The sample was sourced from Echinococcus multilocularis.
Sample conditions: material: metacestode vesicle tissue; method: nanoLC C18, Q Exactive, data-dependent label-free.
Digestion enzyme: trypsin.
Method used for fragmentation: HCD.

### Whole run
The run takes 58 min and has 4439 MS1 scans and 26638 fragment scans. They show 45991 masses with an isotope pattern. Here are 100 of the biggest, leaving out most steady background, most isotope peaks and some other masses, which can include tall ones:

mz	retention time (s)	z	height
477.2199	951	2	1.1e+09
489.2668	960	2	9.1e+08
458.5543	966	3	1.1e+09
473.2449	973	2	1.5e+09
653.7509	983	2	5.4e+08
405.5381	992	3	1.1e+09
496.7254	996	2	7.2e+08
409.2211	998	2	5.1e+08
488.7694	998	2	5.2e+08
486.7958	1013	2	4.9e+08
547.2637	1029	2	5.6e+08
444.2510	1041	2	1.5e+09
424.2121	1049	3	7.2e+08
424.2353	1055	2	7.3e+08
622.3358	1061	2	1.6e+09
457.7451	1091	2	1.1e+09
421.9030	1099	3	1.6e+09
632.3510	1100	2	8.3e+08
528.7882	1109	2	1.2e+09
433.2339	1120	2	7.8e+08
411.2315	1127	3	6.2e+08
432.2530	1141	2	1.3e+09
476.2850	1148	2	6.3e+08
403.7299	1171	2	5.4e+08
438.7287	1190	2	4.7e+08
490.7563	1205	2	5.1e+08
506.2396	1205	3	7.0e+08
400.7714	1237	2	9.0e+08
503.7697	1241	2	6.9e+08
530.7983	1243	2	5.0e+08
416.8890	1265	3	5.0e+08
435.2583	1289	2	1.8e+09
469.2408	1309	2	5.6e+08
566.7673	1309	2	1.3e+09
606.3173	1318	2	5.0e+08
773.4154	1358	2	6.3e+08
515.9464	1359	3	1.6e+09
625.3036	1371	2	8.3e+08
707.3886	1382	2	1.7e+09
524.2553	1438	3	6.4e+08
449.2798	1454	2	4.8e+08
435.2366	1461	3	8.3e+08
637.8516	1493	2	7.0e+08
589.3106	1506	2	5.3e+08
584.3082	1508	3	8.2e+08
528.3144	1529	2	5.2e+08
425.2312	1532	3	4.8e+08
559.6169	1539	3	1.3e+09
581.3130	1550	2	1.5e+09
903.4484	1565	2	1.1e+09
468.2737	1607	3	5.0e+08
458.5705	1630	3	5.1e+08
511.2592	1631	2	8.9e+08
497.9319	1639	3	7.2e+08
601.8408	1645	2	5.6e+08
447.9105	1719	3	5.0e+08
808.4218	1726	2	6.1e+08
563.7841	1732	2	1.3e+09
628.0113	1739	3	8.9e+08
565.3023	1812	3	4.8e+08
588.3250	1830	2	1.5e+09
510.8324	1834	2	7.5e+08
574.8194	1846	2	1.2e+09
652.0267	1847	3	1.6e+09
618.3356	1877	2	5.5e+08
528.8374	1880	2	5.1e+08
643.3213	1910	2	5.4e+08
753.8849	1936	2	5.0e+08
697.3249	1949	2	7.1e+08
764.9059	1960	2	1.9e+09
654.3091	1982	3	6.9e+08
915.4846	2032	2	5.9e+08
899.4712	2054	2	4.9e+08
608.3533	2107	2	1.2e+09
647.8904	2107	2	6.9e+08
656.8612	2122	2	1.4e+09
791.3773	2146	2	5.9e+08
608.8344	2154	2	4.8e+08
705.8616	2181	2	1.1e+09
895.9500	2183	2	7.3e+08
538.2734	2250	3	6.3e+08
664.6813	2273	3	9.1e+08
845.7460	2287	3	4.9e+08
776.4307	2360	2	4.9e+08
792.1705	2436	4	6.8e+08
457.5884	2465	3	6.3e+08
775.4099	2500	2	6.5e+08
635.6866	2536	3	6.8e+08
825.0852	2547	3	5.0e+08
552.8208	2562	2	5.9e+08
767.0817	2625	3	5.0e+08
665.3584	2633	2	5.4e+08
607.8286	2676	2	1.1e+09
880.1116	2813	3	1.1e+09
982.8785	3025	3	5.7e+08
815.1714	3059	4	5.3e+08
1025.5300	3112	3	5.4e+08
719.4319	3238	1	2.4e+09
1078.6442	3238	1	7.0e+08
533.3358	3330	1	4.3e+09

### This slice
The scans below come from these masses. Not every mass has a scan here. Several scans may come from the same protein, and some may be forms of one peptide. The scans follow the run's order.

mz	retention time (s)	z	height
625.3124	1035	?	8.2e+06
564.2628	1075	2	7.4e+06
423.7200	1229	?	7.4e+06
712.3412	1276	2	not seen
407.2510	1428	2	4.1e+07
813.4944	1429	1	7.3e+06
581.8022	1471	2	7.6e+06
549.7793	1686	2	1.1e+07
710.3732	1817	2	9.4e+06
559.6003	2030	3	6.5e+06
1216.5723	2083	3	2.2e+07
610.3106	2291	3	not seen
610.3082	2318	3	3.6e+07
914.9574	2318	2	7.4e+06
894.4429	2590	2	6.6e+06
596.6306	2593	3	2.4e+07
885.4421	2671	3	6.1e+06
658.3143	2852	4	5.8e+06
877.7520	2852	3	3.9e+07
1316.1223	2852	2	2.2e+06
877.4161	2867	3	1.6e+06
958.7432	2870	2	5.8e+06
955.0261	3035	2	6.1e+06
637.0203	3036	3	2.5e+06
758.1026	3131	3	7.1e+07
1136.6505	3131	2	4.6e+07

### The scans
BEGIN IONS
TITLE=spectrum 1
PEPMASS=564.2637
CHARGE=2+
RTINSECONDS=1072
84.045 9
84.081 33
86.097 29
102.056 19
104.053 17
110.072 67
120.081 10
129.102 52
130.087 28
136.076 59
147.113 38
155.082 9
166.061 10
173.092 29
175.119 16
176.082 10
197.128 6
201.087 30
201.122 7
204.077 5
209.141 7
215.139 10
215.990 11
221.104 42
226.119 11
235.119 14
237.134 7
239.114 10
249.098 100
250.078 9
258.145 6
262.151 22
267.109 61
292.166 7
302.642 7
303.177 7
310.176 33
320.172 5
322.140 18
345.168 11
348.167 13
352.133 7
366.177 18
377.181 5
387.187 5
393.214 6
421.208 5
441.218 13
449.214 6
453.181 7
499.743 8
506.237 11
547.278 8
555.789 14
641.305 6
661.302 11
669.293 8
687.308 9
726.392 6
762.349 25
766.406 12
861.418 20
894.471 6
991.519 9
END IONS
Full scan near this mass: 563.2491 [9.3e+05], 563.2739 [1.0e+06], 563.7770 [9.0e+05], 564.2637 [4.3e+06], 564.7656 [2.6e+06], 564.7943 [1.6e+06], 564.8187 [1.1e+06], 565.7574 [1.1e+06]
Matched peaks:
* 147.11 = y1 +K
* 310.18 = y2 +Y
* 441.22 = y3 +M
* 302.64 = y4++ +Y
* 661.30 = y5 +G
* 762.35 = y6 +T
* 861.42 = y7 +V
* 499.74 = y8++ +H
* 267.11 = b2 +EH
* 366.18 = b3 +V
* 687.31 = b6 +TGY
* 129.10 = y1-H2O
* 130.09 = y1-NH3
* 292.17 = y2-H2O
* 249.10 = b2-H2O
* 348.17 = b3-H2O
* 449.21 = b4-H2O
* 506.24 = b5-H2O
* 669.29 = b6-H2O
* 102.06 = a1
* 239.11 = a2
* 201.12 = internal VT
* 209.14 = internal HV-CO
* 237.13 = internal HV
* 258.15 = internal VTG
* 322.14 = internal TGY
* 352.13 = internal GYM
* 421.21 = internal VTGY
* 453.18 = internal TGYM
* 84.05 = imm(E-H2O)
* 84.08 = imm(K-NH3)
* 104.05 = imm(M)
* 110.07 = imm(H)
* 136.08 = imm(Y)
Call: EHVTGYMYK
Probability correct: 99%
From: Mitochondrial carrier 2 (EmuJ_000505100, A0A068Y6G6)

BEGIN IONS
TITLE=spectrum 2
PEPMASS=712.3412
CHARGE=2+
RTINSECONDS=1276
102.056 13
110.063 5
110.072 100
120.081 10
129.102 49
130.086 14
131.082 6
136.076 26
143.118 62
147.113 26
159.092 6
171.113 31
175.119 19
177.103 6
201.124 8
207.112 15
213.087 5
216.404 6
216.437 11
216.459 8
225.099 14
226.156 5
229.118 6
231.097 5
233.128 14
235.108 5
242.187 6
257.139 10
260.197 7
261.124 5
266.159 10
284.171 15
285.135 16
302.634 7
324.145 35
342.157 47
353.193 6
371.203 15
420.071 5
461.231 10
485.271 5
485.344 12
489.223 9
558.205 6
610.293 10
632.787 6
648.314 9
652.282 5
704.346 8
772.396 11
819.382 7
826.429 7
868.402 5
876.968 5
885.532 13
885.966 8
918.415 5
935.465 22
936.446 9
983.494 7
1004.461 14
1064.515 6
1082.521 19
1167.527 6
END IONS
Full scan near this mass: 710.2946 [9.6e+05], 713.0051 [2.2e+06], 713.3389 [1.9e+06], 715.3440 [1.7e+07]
Matched peaks:
* 147.11 = y1 +K
* 284.17 = y2 +H
* 371.20 = y3 +S
* 772.40 = y7
* 935.47 = y8 +Y
* 1082.52 = y9 +F
* 610.29 = y10++ +H
* 342.16 = b3 +GFH
* 489.22 = b4 +F
* 652.28 = b5 +Y
* 129.10 = y1-H2O
* 130.09 = y1-NH3
* 266.16 = y2-H2O
* 353.19 = y3-H2O
* 918.42 = y8-NH3
* 1064.52 = y9-H2O
* 324.15 = b3-H2O
* 177.10 = a2
* 461.23 = a4
* 225.10 = internal SH
* 257.14 = internal FH-CO
* 285.14 = internal FH
* 110.07 = imm(H)
* 120.08 = imm(F)
* 136.08 = imm(Y)
Call: GFHFYTNSVSHK
Probability correct: 99%
From: pyridoxal 5'-phosphate synthase (A0A068Y2U6)

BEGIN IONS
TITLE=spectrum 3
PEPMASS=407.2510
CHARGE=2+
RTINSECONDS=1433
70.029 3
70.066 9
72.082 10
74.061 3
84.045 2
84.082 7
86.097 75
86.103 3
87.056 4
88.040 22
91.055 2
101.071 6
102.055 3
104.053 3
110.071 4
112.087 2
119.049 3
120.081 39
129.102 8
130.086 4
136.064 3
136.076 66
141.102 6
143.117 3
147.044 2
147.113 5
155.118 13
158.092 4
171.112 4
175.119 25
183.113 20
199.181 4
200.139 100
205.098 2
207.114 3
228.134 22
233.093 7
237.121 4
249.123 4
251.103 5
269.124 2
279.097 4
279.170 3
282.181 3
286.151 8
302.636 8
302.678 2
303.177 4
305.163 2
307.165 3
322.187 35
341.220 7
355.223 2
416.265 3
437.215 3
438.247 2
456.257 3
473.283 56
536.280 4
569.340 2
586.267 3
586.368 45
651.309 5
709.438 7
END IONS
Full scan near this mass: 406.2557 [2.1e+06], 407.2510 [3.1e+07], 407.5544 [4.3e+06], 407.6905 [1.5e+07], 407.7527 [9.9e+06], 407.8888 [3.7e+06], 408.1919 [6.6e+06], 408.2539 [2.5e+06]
Matched peaks:
* 175.12 = y1 +R
* 303.18 = y2 +Q
* 416.27 = y3 +L
* 473.28 = y4 +G
* 586.37 = y5 +I
* 228.13 = b2 +NL
* 341.22 = b3 +I
* 158.09 = y1-NH3
* 286.15 = y2-NH3
* 456.26 = y4-NH3
* 569.34 = y5-NH3
* 87.06 = a1
* 200.14 = a2
* 143.12 = internal IG-CO
* 171.11 = internal IG
* 84.05 = imm(Q-NH3)
* 86.10 = imm(L/I)
* 101.07 = imm(Q)
* 112.09 = imm(R-NH3)
Call: NLIGLQR
Probability correct: 99%
From: Mitochondrial carrier 2 (EmuJ_000505100, A0A068Y6G6)

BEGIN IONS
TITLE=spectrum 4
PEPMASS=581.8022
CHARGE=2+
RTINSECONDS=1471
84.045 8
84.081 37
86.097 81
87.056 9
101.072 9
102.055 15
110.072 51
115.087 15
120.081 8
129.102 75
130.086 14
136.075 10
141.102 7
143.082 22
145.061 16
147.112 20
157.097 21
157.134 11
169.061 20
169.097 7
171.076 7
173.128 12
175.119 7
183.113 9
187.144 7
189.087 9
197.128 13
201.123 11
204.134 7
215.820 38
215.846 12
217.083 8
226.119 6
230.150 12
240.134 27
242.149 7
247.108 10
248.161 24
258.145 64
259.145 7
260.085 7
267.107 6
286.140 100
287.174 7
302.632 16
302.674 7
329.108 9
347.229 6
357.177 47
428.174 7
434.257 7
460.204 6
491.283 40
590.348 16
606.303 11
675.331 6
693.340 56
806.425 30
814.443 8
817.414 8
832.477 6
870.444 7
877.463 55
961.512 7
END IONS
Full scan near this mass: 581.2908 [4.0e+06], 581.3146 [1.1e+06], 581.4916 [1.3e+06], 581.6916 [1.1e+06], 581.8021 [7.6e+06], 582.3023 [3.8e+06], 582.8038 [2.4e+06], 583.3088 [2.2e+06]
Matched peaks:
* 147.11 = y1 +K
* 248.16 = y2 +T
* 347.23 = y3 +V
* 434.26 = y4 +S
* 491.28 = y5 +G
* 693.34 = y7 +SD
* 806.43 = y8 +L
* 877.46 = y9 +A
* 286.14 = b3 +(ac)-SGV
* 357.18 = b4 +A
* 129.10 = y1-H2O
* 130.09 = y1-NH3
* 230.15 = y2-H2O
* 675.33 = y7-H2O
* 169.06 = b2-H2O
* 102.06 = a1
* 258.15 = a3
* 145.06 = internal GS
* 157.10 = internal GV
* 173.13 = internal LS-CO
* 183.11 = internal LS-H2O
* 201.12 = internal LS
* 260.09 = internal SDG
* 84.08 = imm(K-NH3)
* 86.10 = imm(L/I)
Call: (ac)-SGVALSDGSVTK
Probability correct: 99%
From: Mitochondrial carrier 2 (EmuJ_000505100, A0A068Y6G6)

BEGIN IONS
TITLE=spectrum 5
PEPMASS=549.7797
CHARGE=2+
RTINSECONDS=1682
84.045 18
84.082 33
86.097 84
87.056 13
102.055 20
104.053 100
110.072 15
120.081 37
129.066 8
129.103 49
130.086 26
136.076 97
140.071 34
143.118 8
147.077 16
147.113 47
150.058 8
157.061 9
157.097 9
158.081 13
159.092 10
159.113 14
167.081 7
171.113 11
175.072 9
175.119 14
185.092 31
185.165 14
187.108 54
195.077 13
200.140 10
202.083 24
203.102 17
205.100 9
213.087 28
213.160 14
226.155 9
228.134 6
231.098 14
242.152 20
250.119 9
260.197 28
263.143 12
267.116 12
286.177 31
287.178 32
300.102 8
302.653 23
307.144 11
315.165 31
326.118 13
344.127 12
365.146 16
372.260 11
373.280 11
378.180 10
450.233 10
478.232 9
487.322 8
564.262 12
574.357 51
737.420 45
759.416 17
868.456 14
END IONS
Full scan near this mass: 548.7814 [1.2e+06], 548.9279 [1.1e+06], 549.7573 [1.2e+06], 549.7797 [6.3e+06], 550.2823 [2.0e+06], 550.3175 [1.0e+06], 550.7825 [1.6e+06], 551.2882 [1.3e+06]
Matched peaks:
* 147.11 = y1 +K
* 260.20 = y2 +L
* 373.28 = y3 +I
* 487.32 = y4 +N
* 574.36 = y5 +S
* 737.42 = y6 +Y
* 868.46 = y7 +M
* 231.10 = b2 +ET
* 129.10 = y1-H2O
* 130.09 = y1-NH3
* 213.09 = b2-H2O
* 344.13 = b3-H2O
* 102.06 = a1
* 203.10 = a2
* 200.14 = internal NI-CO
* 202.08 = internal SN
* 228.13 = internal NI
* 315.17 = internal SNI
* 365.15 = internal YSN
* 478.23 = internal YSNI
* 84.05 = imm(E-H2O)
* 84.08 = imm(K-NH3)
* 86.10 = imm(L/I)
* 87.06 = imm(N)
* 104.05 = imm(M)
* 136.08 = imm(Y)
Call: ETMYSNILK
Probability correct: 99%
From: Mitochondrial carrier 2 (EmuJ_000505100, A0A068Y6G6)

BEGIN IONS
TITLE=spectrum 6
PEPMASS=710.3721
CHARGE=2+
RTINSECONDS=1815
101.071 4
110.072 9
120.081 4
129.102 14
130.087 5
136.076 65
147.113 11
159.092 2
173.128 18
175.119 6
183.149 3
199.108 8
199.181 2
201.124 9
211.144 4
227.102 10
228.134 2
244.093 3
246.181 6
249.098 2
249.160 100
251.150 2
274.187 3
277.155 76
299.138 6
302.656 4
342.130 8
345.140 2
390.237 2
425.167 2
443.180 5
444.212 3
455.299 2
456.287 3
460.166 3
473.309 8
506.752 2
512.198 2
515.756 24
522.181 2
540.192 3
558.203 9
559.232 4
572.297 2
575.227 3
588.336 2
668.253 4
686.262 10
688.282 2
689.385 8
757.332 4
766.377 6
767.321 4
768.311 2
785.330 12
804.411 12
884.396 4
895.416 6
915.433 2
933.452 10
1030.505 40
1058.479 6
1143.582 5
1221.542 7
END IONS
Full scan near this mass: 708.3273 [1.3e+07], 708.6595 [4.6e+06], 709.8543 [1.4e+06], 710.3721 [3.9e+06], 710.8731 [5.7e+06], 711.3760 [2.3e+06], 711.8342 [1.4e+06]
Matched peaks:
* 147.11 = y1 +K
* 246.18 = y2 +V
* 473.31 = y4 +QV
* 588.34 = y5 +D
* 689.39 = y6 +T
* 804.41 = y7 +D
* 933.45 = y8 +E
* 1030.51 = y9 +P
* 515.76 = y9++
* 1143.58 = y10 +L
* 572.30 = y10++
* 277.16 = b2 +YL
* 390.24 = b3 +L
* 129.10 = y1-H2O
* 130.09 = y1-NH3
* 455.30 = y4-H2O
* 506.75 = y9-H2O++
* 249.16 = a2
* 183.15 = internal LP-CO
* 199.11 = internal PE-CO
* 211.14 = internal LP
* 227.10 = internal PE
* 228.13 = internal QV
* 244.09 = internal DQ
* 342.13 = internal PED
* 345.14 = internal TDQ
* 443.18 = internal PEDT
* 444.21 = internal TDQV
* 460.17 = internal DTDQ
* 558.20 = internal PEDTD
* 686.26 = internal PEDTDQ
* 101.07 = imm(Q)
* 136.08 = imm(Y)
Call: YLLPEDTDQVVK
Probability correct: 99%
From: Mitochondrial carrier 2 (EmuJ_000505100, A0A068Y6G6)

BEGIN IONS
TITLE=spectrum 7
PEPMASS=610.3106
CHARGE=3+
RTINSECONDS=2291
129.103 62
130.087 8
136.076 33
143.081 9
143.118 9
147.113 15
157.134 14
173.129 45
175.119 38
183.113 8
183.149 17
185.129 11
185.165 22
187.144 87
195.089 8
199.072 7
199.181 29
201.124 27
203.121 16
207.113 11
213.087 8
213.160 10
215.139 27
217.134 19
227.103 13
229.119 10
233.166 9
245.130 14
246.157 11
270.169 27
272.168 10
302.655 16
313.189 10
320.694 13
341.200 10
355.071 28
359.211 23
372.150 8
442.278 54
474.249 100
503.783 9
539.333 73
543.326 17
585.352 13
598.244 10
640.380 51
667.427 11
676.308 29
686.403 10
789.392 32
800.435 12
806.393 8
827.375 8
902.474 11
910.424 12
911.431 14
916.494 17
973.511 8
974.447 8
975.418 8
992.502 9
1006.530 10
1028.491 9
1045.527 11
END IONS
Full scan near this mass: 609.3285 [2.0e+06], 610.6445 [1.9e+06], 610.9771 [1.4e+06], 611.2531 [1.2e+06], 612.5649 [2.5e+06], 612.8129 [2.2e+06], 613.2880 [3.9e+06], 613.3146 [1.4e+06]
Matched peaks:
* 175.12 = y1 +R
* 543.33 = y5
* 272.17 = y5++
* 640.38 = y6 +P
* 320.69 = y6++
* 916.49 = y8 +FE
* 1045.53 = y9 +E
* 215.14 = b2 +TL
* 187.14 = a2
Call: TLMMLGHEFEPPTLGR
Probability correct: 90%
From: Mitochondrial carrier 2 (EmuJ_000505100, A0A068Y6G6)

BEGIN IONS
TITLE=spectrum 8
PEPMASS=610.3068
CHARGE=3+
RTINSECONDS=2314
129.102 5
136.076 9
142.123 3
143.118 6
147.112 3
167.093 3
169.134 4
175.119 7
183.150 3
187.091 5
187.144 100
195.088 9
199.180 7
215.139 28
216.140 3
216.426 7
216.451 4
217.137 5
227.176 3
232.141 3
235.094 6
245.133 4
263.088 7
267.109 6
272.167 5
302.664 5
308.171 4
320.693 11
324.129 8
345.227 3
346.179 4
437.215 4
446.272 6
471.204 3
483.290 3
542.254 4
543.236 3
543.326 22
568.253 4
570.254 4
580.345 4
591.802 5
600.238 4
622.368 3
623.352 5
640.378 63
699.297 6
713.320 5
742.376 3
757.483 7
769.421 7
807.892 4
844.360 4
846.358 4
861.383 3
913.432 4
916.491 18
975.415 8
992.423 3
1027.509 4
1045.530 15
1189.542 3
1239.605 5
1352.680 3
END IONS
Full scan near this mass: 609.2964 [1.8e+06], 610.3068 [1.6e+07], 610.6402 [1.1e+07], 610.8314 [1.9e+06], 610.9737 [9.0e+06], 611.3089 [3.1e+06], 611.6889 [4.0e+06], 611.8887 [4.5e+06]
The same precursor as scan 7 and at about the same time. Shared peaks include that scan's b2, y1, y5, y5++, y6, y6++, y8 and y9.
Matched peaks:
* 175.12 = y1 +R
* 232.14 = y2 +G
* 345.23 = y3 +L
* 446.27 = y4 +T
* 543.33 = y5 +P
* 272.17 = y5++
* 640.38 = y6 +P
* 320.69 = y6++
* 769.42 = y7 +E
* 916.49 = y8 +F
* 1045.53 = y9 +E
* 591.80 = y10++ +H
* 1239.61 = y11 +G
* 742.38 = y13++ +ML
* 807.89 = y14++ +M
* 215.14 = b2 +TL
* 346.18 = b3 +M
* 913.43 = b8
* 1189.54 = b10 +FE
* 622.37 = y6-H2O
* 623.35 = y6-NH3
* 187.14 = a2
* 167.09 = internal GH-CO
* 195.09 = internal GH
* 217.14 = internal LM-CO
* 235.09 = internal MM-CO
* 245.13 = internal LM
* 263.09 = internal MM
* 267.11 = internal HE
* 308.17 = internal LGH
* 324.13 = internal GHE
* 437.22 = internal LGHE
Call: TLMMLGHEFEPPTLGR
Probability correct: 99%
From: Mitochondrial carrier 2 (EmuJ_000505100, A0A068Y6G6)

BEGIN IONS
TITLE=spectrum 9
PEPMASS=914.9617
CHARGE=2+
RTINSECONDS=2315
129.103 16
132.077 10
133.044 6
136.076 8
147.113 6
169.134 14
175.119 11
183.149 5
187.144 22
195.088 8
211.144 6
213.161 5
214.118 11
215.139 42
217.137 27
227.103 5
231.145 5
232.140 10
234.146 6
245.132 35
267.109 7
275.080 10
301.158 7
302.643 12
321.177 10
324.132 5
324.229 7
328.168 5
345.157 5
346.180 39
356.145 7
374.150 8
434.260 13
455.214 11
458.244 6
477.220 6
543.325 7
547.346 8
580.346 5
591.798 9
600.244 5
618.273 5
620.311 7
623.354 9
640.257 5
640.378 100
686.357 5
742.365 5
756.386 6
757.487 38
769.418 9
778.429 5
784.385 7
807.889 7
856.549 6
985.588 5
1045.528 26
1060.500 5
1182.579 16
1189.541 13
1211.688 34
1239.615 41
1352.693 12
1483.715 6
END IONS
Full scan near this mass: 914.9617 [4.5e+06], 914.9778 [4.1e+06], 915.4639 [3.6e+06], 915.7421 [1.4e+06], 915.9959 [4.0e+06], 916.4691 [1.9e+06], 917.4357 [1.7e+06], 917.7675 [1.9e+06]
Same neutral mass as scan 7, in a different charge state and at about the same time. Shared peaks include scan 7's b2, y1, y5, y6 and y9.
Matched peaks:
* 175.12 = y1 +R
* 232.14 = y2 +G
* 543.33 = y5 +PTL
* 640.38 = y6 +P
* 769.42 = y7 +E
* 1045.53 = y9 +EF
* 1182.58 = y10 +H
* 591.80 = y10++
* 1239.62 = y11 +G
* 620.31 = y11++
* 1352.69 = y12 +L
* 1483.72 = y13 +M
* 742.37 = y13++
* 807.89 = y14++ +M
* 215.14 = b2 +TL
* 346.18 = b3 +M
* 477.22 = b4 +M
* 784.39 = b7 +LGH
* 1060.50 = b9 +EF
* 1189.54 = b10 +E
* 623.35 = y6-NH3
* 328.17 = b3-H2O
* 187.14 = a2
* 756.39 = a7
* 195.09 = internal GH
* 227.10 = internal EP
* 267.11 = internal HE
* 324.13 = internal GHE
Call: TLMMLGHEFEPPTLGR
Probability correct: 99%
From: Mitochondrial carrier 2 (EmuJ_000505100, A0A068Y6G6)
Probably mixed in: IMVNC(cam)PEEVPIILSSK [z=2] - y1 147.11, y2 234.15, b2 245.13, y3 321.18, y4 434.26, b4 458.24, y5 547.35, b5 618.27, y7 757.49, y8 856.55, y9 985.59, y11 1211.69

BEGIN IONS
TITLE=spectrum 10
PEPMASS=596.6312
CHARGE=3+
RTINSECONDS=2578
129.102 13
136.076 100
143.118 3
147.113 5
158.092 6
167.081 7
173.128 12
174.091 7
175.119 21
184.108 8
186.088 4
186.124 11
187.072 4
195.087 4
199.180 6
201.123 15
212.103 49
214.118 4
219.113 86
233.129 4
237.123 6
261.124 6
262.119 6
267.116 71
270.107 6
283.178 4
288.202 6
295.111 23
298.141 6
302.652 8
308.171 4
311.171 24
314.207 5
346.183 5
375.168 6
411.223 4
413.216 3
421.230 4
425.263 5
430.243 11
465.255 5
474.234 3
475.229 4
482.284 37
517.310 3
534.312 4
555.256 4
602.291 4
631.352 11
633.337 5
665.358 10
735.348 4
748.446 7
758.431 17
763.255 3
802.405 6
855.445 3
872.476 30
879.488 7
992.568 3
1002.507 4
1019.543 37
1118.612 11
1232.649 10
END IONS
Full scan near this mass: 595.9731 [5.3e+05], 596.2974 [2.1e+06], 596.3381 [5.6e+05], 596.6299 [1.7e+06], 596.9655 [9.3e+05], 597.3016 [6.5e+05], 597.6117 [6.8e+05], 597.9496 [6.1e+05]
Matched peaks:
* 175.12 = y1 +R
* 288.20 = y2 +L
* 425.26 = y3 +H
* 482.28 = y4 +G
* 758.43 = y6 +YI
* 872.48 = y7 +N
* 1019.54 = y8 +F
* 1118.61 = y9 +V
* 1232.65 = y10 +N
* 665.36 = y11++ +P
* 295.11 = b2 +YM
* 158.09 = y1-NH3
* 465.26 = y4-NH3
* 855.45 = y7-NH3
* 267.12 = a2
* 184.11 = internal PN-CO
* 186.12 = internal NV-CO
* 195.09 = internal GH
* 212.10 = internal PN
* 214.12 = internal NV
* 233.13 = internal YP-CO
* 261.12 = internal YP
* 262.12 = internal FN
* 308.17 = internal IGH
* 311.17 = internal PNV
* 375.17 = internal YPN
* 474.23 = internal YPNV
* 475.23 = internal NVFN
* 735.35 = internal PNVFNY
* 136.08 = imm(Y)
Call: YMYPNVFNYIGHLR isolated at M+1
Probability correct: 99%
From: Mitochondrial carrier 2 (EmuJ_000505100, A0A068Y6G6)

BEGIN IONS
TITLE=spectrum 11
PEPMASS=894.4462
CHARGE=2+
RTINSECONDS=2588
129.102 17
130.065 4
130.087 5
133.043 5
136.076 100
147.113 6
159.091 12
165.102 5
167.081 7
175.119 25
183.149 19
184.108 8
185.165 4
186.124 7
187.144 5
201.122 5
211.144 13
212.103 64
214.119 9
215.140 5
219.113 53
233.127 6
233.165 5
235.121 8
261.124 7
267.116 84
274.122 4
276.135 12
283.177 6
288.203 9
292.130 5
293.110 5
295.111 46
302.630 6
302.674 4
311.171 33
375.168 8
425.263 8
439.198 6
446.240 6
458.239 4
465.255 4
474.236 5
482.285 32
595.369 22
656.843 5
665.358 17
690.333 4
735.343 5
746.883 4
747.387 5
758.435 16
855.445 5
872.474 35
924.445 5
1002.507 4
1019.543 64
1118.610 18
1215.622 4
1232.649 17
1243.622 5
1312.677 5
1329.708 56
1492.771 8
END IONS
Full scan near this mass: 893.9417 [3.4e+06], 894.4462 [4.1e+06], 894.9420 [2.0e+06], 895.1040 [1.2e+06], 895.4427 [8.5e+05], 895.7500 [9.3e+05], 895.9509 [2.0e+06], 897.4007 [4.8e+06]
Matched peaks:
* 175.12 = y1 +R
* 288.20 = y2 +L
* 425.26 = y3 +H
* 482.29 = y4 +G
* 595.37 = y5 +I
* 758.44 = y6 +Y
* 872.47 = y7 +N
* 1019.54 = y8 +F
* 1118.61 = y9 +V
* 1232.65 = y10 +N
* 1329.71 = y11 +P
* 665.36 = y11++
* 1492.77 = y12 +Y
* 746.88 = y12++
* 295.11 = b2 +YM
* 465.26 = y4-NH3
* 855.45 = y7-NH3
* 1002.51 = y8-NH3
* 1215.62 = y10-NH3
* 1312.68 = y11-NH3
* 656.84 = y11-NH3++
* 267.12 = a2
* 184.11 = internal PN-CO
* 186.12 = internal NV-CO
* 212.10 = internal PN
* 214.12 = internal NV
* 233.13 = internal YP-CO
* 261.12 = internal YP
* 311.17 = internal PNV
* 375.17 = internal YPN
* 458.24 = internal PNVF
* 474.24 = internal YPNV
* 735.34 = internal PNVFNY
* 136.08 = imm(Y)
* 747.39 = y12++ isotope
Call: YMYPNVFNYIGHLR isolated at M+1
Probability correct: 99%
From: Mitochondrial carrier 2 (EmuJ_000505100, A0A068Y6G6)

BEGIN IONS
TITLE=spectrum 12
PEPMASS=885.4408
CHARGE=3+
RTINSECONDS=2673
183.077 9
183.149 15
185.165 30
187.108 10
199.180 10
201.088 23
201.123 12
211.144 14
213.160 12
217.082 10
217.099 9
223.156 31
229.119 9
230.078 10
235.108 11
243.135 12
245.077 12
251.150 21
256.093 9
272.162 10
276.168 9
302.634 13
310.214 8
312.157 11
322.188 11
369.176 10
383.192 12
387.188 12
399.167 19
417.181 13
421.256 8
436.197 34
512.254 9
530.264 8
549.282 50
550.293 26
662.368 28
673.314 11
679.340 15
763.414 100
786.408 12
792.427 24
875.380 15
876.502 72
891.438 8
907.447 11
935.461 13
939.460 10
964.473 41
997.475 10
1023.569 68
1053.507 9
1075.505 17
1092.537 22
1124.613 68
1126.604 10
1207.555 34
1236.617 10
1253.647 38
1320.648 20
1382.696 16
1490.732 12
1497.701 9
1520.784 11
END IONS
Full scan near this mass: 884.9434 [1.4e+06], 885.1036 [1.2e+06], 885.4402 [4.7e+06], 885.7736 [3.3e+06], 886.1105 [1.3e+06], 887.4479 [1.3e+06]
Matched peaks:
* 322.19 = y2 +FR
* 421.26 = y3 +V
* 550.29 = y4 +E
* 679.34 = y5 +E
* 792.43 = y6 +L
* 907.45 = y7 +D
* 964.47 = y8 +G
* 1092.54 = y9 +Q
* 1207.56 = y10 +D
* 1320.65 = y11 +I
* 1490.73 = y13 +GI
* 939.46 = y17++
* 1053.51 = y19++ +ID
* 201.09 = b2 +EA
* 1075.51 = y9-NH3
* 1253.65 = y23-H2O++
* 183.08 = b2-H2O
* 417.18 = b4-H2O
* 530.26 = b5-H2O
Call: EAFSLIDGSKDGIIDQGDLEEVFR isolated at M+1
Probability correct: 90%

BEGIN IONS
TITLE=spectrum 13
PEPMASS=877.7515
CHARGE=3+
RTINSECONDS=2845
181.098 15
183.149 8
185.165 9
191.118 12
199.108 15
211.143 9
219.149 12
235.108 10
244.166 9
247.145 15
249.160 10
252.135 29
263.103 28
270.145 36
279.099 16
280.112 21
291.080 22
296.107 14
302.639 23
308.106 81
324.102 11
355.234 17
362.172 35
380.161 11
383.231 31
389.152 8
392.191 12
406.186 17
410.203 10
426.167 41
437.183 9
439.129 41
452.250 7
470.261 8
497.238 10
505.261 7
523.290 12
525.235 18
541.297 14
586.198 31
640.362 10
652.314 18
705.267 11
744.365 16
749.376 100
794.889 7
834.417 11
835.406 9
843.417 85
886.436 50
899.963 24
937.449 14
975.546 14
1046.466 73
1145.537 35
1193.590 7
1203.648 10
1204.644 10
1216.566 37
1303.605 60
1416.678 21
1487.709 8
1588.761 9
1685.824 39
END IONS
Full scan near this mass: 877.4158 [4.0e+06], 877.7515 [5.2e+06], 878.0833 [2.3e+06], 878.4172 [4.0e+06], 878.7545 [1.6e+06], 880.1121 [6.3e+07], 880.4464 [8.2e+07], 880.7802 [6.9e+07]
Matched peaks:
* 406.19 = y3 +C(cam)AR
* 505.26 = y4 +V
* 749.38 = y6 +PF
* 886.44 = y7 +H
* 1046.47 = y8 +C(cam)
* 1145.54 = y9 +V
* 1216.57 = y10 +A
* 1303.61 = y11 +S
* 1416.68 = y12 +L
* 1487.71 = y13 +A
* 744.37 = y13++
* 1588.76 = y14 +T
* 794.89 = y14++
* 1685.82 = y15 +P
* 843.42 = y15++
* 899.96 = y16++ +I
* 308.11 = b2 +FC(cam)
* 586.20 = b4 +YD
* 834.42 = y15-H2O++
* 280.11 = a2
* 181.10 = internal PT-H2O
* 183.15 = internal IP-CO
* 199.11 = internal PT
* 211.14 = internal IP
* 219.15 = internal FV-CO
* 235.11 = internal DF-CO
* 247.15 = internal FV
* 252.14 = internal PTA-H2O
* 263.10 = internal DF
* 270.15 = internal PTA
* 279.10 = internal YD
* 296.11 = internal C(cam)Y-CO
* 324.10 = internal C(cam)Y
* 362.17 = internal DFV
* 383.23 = internal IPTA
* 426.17 = internal YDF
* 439.13 = internal C(cam)YD
* 470.26 = internal PTALS
* 525.24 = internal YDFV
* 541.30 = internal PTALSA
Call: FC(cam)YDFVIPTALSAVC(cam)HPFVC(cam)AR isolated at M+1
Probability correct: 99%
From: Mitochondrial carrier 2 (EmuJ_000505100, A0A068Y6G6)

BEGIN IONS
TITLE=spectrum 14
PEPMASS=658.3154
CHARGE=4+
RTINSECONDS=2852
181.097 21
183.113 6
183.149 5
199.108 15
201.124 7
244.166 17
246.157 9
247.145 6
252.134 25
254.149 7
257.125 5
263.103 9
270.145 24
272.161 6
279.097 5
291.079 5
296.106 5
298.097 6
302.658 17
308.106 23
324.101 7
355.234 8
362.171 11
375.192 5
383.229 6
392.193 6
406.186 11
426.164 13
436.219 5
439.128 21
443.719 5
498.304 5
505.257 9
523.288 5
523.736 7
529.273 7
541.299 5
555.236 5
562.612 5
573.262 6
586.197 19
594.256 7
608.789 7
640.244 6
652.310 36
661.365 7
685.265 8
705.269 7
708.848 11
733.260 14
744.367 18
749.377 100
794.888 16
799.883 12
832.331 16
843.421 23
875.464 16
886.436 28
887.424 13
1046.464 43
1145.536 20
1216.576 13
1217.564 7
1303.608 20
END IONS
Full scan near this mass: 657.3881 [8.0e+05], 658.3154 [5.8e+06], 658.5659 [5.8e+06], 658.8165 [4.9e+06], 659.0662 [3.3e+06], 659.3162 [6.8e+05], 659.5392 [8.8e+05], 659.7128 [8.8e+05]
Matched peaks:
* 246.16 = y2 +AR
* 406.19 = y3 +C(cam)
* 505.26 = y4 +V
* 749.38 = y6 +PF
* 375.19 = y6++
* 886.44 = y7 +H
* 443.72 = y7++
* 1046.46 = y8 +C(cam)
* 523.74 = y8++
* 1145.54 = y9 +V
* 1216.58 = y10 +A
* 608.79 = y10++
* 1303.61 = y11 +S
* 652.31 = y11++
* 708.85 = y12++ +L
* 744.37 = y13++ +A
* 794.89 = y14++ +T
* 843.42 = y15++ +P
* 562.61 = y15+++
* 308.11 = b2 +FC(cam)
* 586.20 = b4 +YD
* 733.26 = b5 +F
* 832.33 = b6 +V
* 705.27 = a5
* 181.10 = internal PT-H2O
* 183.11 = internal LS-H2O
* 199.11 = internal PT
* 201.12 = internal LS
* 247.15 = internal FV
* 252.13 = internal PTA-H2O
* 254.15 = internal ALS-H2O
* 263.10 = internal DF
* 270.15 = internal PTA
* 272.16 = internal ALS
* 279.10 = internal YD
* 296.11 = internal C(cam)Y-CO
* 298.10 = internal C(cam)H
* 324.10 = internal C(cam)Y
* 362.17 = internal DFV
* 383.23 = internal IPTA
* 426.16 = internal YDF
* 439.13 = internal C(cam)YD
* 541.30 = internal PTALSA
Call: FC(cam)YDFVIPTALSAVC(cam)HPFVC(cam)AR
Probability correct: 99%
From: Mitochondrial carrier 2 (EmuJ_000505100, A0A068Y6G6)

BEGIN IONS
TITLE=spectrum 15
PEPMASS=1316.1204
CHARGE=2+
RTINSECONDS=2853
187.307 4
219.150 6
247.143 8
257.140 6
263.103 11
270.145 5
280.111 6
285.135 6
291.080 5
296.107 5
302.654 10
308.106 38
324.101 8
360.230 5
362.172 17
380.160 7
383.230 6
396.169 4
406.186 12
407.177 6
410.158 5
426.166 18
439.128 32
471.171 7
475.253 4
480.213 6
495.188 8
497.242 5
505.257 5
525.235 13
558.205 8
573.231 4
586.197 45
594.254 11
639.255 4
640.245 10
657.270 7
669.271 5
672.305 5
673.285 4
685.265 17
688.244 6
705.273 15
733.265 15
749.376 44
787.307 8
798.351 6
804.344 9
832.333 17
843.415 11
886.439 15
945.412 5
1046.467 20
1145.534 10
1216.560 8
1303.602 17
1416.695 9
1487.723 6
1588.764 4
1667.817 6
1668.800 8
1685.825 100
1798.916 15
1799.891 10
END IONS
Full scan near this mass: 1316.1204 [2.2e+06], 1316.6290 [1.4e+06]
Matched peaks:
* 406.19 = y3 +C(cam)AR
* 505.26 = y4 +V
* 749.38 = y6 +PF
* 886.44 = y7 +H
* 1046.47 = y8 +C(cam)
* 1145.53 = y9 +V
* 1216.56 = y10 +A
* 1303.60 = y11 +S
* 1416.70 = y12 +L
* 1487.72 = y13 +A
* 1588.76 = y14 +T
* 1685.83 = y15 +P
* 843.42 = y15++
* 1798.92 = y16 +I
* 308.11 = b2 +FC(cam)
* 471.17 = b3 +Y
* 586.20 = b4 +D
* 733.27 = b5 +F
* 832.33 = b6 +V
* 945.41 = b7 +I
* 1667.82 = y15-H2O
* 1668.80 = y15-NH3
* 280.11 = a2
* 558.21 = a4
* 705.27 = a5
* 804.34 = a6
* 219.15 = internal FV-CO
* 247.14 = internal FV
* 263.10 = internal DF
* 270.15 = internal PTA
* 296.11 = internal C(cam)Y-CO
* 324.10 = internal C(cam)Y
* 360.23 = internal FVI
* 362.17 = internal DFV
* 383.23 = internal IPTA
* 407.18 = internal FVC(cam)
* 426.17 = internal YDF
* 439.13 = internal C(cam)YD
* 475.25 = internal DFVI
* 525.24 = internal YDFV
Call: FC(cam)YDFVIPTALSAVC(cam)HPFVC(cam)AR isolated at M+1
Probability correct: 99%
From: Mitochondrial carrier 2 (EmuJ_000505100, A0A068Y6G6)

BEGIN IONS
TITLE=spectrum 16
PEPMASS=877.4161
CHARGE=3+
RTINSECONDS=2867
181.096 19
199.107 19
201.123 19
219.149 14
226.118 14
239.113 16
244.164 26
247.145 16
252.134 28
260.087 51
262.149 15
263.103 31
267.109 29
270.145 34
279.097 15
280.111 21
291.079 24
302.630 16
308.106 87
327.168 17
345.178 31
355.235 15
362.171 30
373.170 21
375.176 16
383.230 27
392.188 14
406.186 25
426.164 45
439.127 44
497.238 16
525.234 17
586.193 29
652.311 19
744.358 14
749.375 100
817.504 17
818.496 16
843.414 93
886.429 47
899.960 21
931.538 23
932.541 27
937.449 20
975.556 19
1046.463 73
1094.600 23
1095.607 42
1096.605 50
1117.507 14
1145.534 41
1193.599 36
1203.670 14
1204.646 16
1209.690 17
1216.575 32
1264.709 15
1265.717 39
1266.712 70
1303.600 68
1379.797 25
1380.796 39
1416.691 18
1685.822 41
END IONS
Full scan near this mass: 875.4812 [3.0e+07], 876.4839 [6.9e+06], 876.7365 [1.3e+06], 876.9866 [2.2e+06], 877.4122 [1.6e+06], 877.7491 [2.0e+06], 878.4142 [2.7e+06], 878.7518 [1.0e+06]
Same neutral mass as scan 14, in a different charge state and at about the same time. The peaks in common include that scan's y6, y7, y8, y9, y10, y11, y13++ and y15++.
Matched peaks:
* 406.19 = y3 +C(cam)AR
* 749.38 = y6 +PFV
* 886.43 = y7 +H
* 1046.46 = y8 +C(cam)
* 1145.53 = y9 +V
* 1216.58 = y10 +A
* 1303.60 = y11 +S
* 1416.69 = y12 +L
* 744.36 = y13++ +A
* 1685.82 = y15 +PT
* 843.41 = y15++
* 899.96 = y16++ +I
* 308.11 = b2 +FC(cam)
* 586.19 = b4 +YD
* 280.11 = a2
* 252.13 = internal PTA-H2O
* 270.15 = internal PTA
* 362.17 = internal DFV
* 383.23 = internal IPTA
* 426.16 = internal YDF
* 439.13 = internal C(cam)YD
* 525.23 = internal YDFV
Call: FC(cam)YDFVIPTALSAVC(cam)HPFVC(cam)AR
Probability correct: 99%
From: Mitochondrial carrier 2 (EmuJ_000505100, A0A068Y6G6)

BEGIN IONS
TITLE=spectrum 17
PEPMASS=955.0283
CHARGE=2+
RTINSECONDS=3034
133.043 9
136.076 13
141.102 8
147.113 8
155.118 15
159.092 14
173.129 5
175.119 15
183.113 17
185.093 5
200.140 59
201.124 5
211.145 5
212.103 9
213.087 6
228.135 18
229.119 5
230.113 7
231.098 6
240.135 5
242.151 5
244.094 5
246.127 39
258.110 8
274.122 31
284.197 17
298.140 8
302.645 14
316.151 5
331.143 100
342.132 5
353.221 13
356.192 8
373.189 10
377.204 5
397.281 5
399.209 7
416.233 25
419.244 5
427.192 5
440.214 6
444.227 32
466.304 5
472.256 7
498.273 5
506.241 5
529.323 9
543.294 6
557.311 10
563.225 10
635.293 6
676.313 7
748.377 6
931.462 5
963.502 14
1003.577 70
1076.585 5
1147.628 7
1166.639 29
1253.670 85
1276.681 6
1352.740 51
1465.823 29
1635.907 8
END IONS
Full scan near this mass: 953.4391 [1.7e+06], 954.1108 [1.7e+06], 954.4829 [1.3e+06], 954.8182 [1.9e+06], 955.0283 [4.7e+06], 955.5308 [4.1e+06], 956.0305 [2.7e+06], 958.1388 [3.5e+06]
Matched peaks:
* 175.12 = y1 +R
* 419.24 = y3 +MI
* 1003.58 = y8
* 1166.64 = y9 +Y
* 1253.67 = y10 +S
* 1352.74 = y11 +V
* 1465.82 = y12 +L
* 274.12 = b2 +C(cam)L
* 331.14 = b3 +G
* 444.23 = b4 +L
* 557.31 = b5 +L
* 133.04 = a1
* 246.13 = a2
* 416.23 = a4
* 200.14 = internal QV-CO
* 228.14 = internal QV
* 284.20 = internal LGL
* 373.19 = internal PFQ
* 397.28 = internal LGLL
* 472.26 = internal PFQV
* 136.08 = imm(Y)
Call: C(cam)LGLLVSYPFQVIMIR
Probability correct: 99%
From: Mitochondrial carrier 2 (EmuJ_000505100, A0A068Y6G6)

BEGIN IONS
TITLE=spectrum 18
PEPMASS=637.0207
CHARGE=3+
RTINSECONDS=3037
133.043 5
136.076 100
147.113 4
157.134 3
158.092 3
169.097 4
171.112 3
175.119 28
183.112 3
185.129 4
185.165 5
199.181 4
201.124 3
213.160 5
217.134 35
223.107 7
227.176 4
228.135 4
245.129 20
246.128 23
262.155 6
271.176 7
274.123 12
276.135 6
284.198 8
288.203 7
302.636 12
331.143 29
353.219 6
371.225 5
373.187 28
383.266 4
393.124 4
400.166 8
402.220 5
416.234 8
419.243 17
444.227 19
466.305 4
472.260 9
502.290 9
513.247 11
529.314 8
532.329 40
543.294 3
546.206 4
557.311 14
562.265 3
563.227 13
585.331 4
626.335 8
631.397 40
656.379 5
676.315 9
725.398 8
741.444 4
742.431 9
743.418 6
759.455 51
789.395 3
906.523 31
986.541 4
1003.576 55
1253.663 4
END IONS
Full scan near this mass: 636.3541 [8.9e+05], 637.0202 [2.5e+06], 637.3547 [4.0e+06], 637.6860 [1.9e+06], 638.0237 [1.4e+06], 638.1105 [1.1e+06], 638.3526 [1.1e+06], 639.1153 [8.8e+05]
The same neutral mass as scan 17, in a different charge state and at about the same time. Shared peaks include that scan's b2, b3, b4, b5, y1, y3, y8 and y10.
Matched peaks:
* 175.12 = y1 +R
* 288.20 = y2 +I
* 419.24 = y3 +M
* 532.33 = y4 +I
* 631.40 = y5 +V
* 759.46 = y6 +Q
* 906.52 = y7 +F
* 1003.58 = y8 +P
* 502.29 = y8++
* 1253.66 = y10 +SY
* 274.12 = b2 +C(cam)L
* 331.14 = b3 +G
* 444.23 = b4 +L
* 557.31 = b5 +L
* 656.38 = b6 +V
* 743.42 = b7 +S
* 158.09 = y1-NH3
* 271.18 = y2-NH3
* 402.22 = y3-NH3
* 742.43 = y6-NH3
* 986.54 = y8-NH3
* 725.40 = b7-H2O
* 133.04 = a1
* 246.13 = a2
* 416.23 = a4
* 529.31 = a5
* 171.11 = internal LG
* 185.17 = internal LV-CO
* 199.18 = internal LL-CO
* 213.16 = internal LV
* 217.13 = internal PF-CO
* 227.18 = internal LL
* 228.14 = internal QV
* 245.13 = internal PF
* 276.14 = internal FQ
* 284.20 = internal LGL
* 373.19 = internal PFQ
* 383.27 = internal GLLV
* 472.26 = internal QVIM
* 136.08 = imm(Y)
Call: C(cam)LGLLVSYPFQVIMIR
Probability correct: 99%
From: Mitochondrial carrier 2 (EmuJ_000505100, A0A068Y6G6)

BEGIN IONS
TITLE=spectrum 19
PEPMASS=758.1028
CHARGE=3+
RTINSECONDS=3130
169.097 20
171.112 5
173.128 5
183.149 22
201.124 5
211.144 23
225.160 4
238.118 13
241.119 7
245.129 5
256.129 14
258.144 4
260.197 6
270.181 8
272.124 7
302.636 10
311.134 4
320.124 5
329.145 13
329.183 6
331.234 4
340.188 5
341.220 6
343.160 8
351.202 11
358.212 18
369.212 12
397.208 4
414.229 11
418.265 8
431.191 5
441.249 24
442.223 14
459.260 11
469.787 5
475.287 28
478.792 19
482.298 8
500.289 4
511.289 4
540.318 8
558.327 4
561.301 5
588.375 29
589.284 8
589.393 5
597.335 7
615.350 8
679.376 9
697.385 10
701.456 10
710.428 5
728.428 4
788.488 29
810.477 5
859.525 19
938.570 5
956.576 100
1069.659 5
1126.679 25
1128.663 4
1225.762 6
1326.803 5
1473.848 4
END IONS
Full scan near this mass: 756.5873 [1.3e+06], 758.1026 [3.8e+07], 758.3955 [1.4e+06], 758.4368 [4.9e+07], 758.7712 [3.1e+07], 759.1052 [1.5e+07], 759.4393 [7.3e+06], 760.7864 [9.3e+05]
Matched peaks:
* 260.20 = y2 +IK
* 331.23 = y3 +A
* 418.27 = y4 +S
* 475.29 = y5 +G
* 588.38 = y6 +I
* 701.46 = y7 +I
* 788.49 = y8 +S
* 859.53 = y9 +A
* 956.58 = y10 +P
* 478.79 = y10++
* 1069.66 = y11 +L
* 1126.68 = y12 +G
* 1225.76 = y13 +V
* 1326.80 = y14 +T
* 272.12 = b3 +GDV
* 329.15 = b4 +G
* 442.22 = b5 +L
* 201.12 = y4-NH3++
* 938.57 = y10-H2O
* 469.79 = y10-H2O++
* 728.43 = y15-H2O++
* 311.13 = b4-H2O
* 169.10 = internal PA
* 171.11 = internal GL
* 183.15 = internal PI-CO
* 211.14 = internal PI
* 238.12 = internal PAS-H2O
* 245.13 = internal FP
* 256.13 = internal PAS
* 258.14 = internal TVG
* 270.18 = internal VGL
* 329.18 = internal IGSA
* 358.21 = internal LFP
* 369.21 = internal LPAS
* 459.26 = internal PIFT
* 482.30 = internal PASII
* 558.33 = internal PIFTV
* 615.35 = internal PIFTVG
Call: GDVGLFPIFTVGLPASIIGSAIK
Probability correct: 99%
From: Mitochondrial carrier 2 (EmuJ_000505100, A0A068Y6G6)

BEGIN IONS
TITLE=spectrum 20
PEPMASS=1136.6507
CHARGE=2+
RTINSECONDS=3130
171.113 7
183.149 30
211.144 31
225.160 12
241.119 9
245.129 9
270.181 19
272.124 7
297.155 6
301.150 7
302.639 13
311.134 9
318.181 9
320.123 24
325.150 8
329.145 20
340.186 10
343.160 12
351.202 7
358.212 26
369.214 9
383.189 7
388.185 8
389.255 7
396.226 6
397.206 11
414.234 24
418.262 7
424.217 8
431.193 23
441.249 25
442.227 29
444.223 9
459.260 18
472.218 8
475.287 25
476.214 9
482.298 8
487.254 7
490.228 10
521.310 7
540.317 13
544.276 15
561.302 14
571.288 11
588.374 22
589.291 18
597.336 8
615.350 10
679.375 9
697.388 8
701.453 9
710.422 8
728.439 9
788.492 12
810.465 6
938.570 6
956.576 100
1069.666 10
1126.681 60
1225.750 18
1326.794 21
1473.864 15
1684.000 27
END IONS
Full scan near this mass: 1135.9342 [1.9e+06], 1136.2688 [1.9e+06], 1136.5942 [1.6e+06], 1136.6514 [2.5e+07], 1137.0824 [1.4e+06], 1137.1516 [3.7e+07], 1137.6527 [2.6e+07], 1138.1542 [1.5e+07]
Same neutral mass as scan 19, at another charge and at about the same time. Shared peaks include that scan's y6, y7, y8, y10, y11, y12, y13 and y14.
Matched peaks:
* 418.26 = y4
* 475.29 = y5 +G
* 588.37 = y6 +I
* 701.45 = y7 +I
* 788.49 = y8 +S
* 956.58 = y10 +PA
* 1069.67 = y11 +L
* 1126.68 = y12 +G
* 1225.75 = y13 +V
* 1326.79 = y14 +T
* 1473.86 = y15 +F
* 1684.00 = y17 +PI
* 272.12 = b3 +GDV
* 329.15 = b4 +G
* 442.23 = b5 +L
* 589.29 = b6 +F
* 938.57 = y10-H2O
* 311.13 = b4-H2O
* 424.22 = b5-H2O
* 571.29 = b6-H2O
* 301.15 = a4
* 414.23 = a5
* 561.30 = a6
* 171.11 = internal GL
* 183.15 = internal PI-CO
* 211.14 = internal PI
* 245.13 = internal FP
* 270.18 = internal VGL
* 318.18 = internal GLF
* 358.21 = internal LFP
* 369.21 = internal LPAS
* 459.26 = internal PIFT
* 482.30 = internal PASII
* 615.35 = internal PIFTVG
Call: GDVGLFPIFTVGLPASIIGSAIK
Probability correct: 99%
From: Mitochondrial carrier 2 (EmuJ_000505100, A0A068Y6G6)

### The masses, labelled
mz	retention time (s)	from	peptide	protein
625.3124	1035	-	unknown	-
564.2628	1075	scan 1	EHVTGYMYK	Mitochondrial carrier 2 (A0A068Y6G6)
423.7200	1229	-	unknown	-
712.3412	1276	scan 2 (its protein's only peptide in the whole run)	GFHFYTNSVSHK	pyridoxal 5'-phosphate synthase (A0A068Y2U6) (rests on one peptide)
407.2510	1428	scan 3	NLIGLQR	Mitochondrial carrier 2 (A0A068Y6G6)
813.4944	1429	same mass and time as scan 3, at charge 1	NLIGLQR	Mitochondrial carrier 2 (A0A068Y6G6)
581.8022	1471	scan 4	(ac)-SGVALSDGSVTK	Mitochondrial carrier 2 (A0A068Y6G6)
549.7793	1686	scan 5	ETMYSNILK	Mitochondrial carrier 2 (A0A068Y6G6)
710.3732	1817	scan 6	YLLPEDTDQVVK	Mitochondrial carrier 2 (A0A068Y6G6)
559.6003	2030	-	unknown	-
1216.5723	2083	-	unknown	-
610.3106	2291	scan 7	TLMMLGHEFEPPTLGR	Mitochondrial carrier 2 (A0A068Y6G6)
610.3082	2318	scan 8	TLMMLGHEFEPPTLGR	Mitochondrial carrier 2 (A0A068Y6G6)
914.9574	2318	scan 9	TLMMLGHEFEPPTLGR	Mitochondrial carrier 2 (A0A068Y6G6)
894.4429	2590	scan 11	YMYPNVFNYIGHLR isolated at M+1	Mitochondrial carrier 2 (A0A068Y6G6)
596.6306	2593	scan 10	YMYPNVFNYIGHLR isolated at M+1	Mitochondrial carrier 2 (A0A068Y6G6)
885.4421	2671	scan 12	EAFSLIDGSKDGIIDQGDLEEVFR isolated at M+1	-
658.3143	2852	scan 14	FC(cam)YDFVIPTALSAVC(cam)HPFVC(cam)AR	Mitochondrial carrier 2 (A0A068Y6G6)
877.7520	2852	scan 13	FC(cam)YDFVIPTALSAVC(cam)HPFVC(cam)AR isolated at M+1	Mitochondrial carrier 2 (A0A068Y6G6)
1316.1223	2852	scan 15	FC(cam)YDFVIPTALSAVC(cam)HPFVC(cam)AR isolated at M+1	Mitochondrial carrier 2 (A0A068Y6G6)
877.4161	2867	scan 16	FC(cam)YDFVIPTALSAVC(cam)HPFVC(cam)AR	Mitochondrial carrier 2 (A0A068Y6G6)
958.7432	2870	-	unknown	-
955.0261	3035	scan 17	C(cam)LGLLVSYPFQVIMIR	Mitochondrial carrier 2 (A0A068Y6G6)
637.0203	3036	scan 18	C(cam)LGLLVSYPFQVIMIR	Mitochondrial carrier 2 (A0A068Y6G6)
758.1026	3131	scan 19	GDVGLFPIFTVGLPASIIGSAIK	Mitochondrial carrier 2 (A0A068Y6G6)
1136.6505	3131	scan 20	GDVGLFPIFTVGLPASIIGSAIK	Mitochondrial carrier 2 (A0A068Y6G6)

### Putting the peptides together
- Scans 1, 3, 4, 5, 6, 7, 8, 9, 10, 11, 13, 14, 15, 16, 17, 18, 19 and 20: 10 peptides of Mitochondrial carrier 2 (EmuJ_000505100, A0A068Y6G6). These scans cover residues 2-95, 105-113, 138-153, 162-170 and 212-223 of its 361 residues.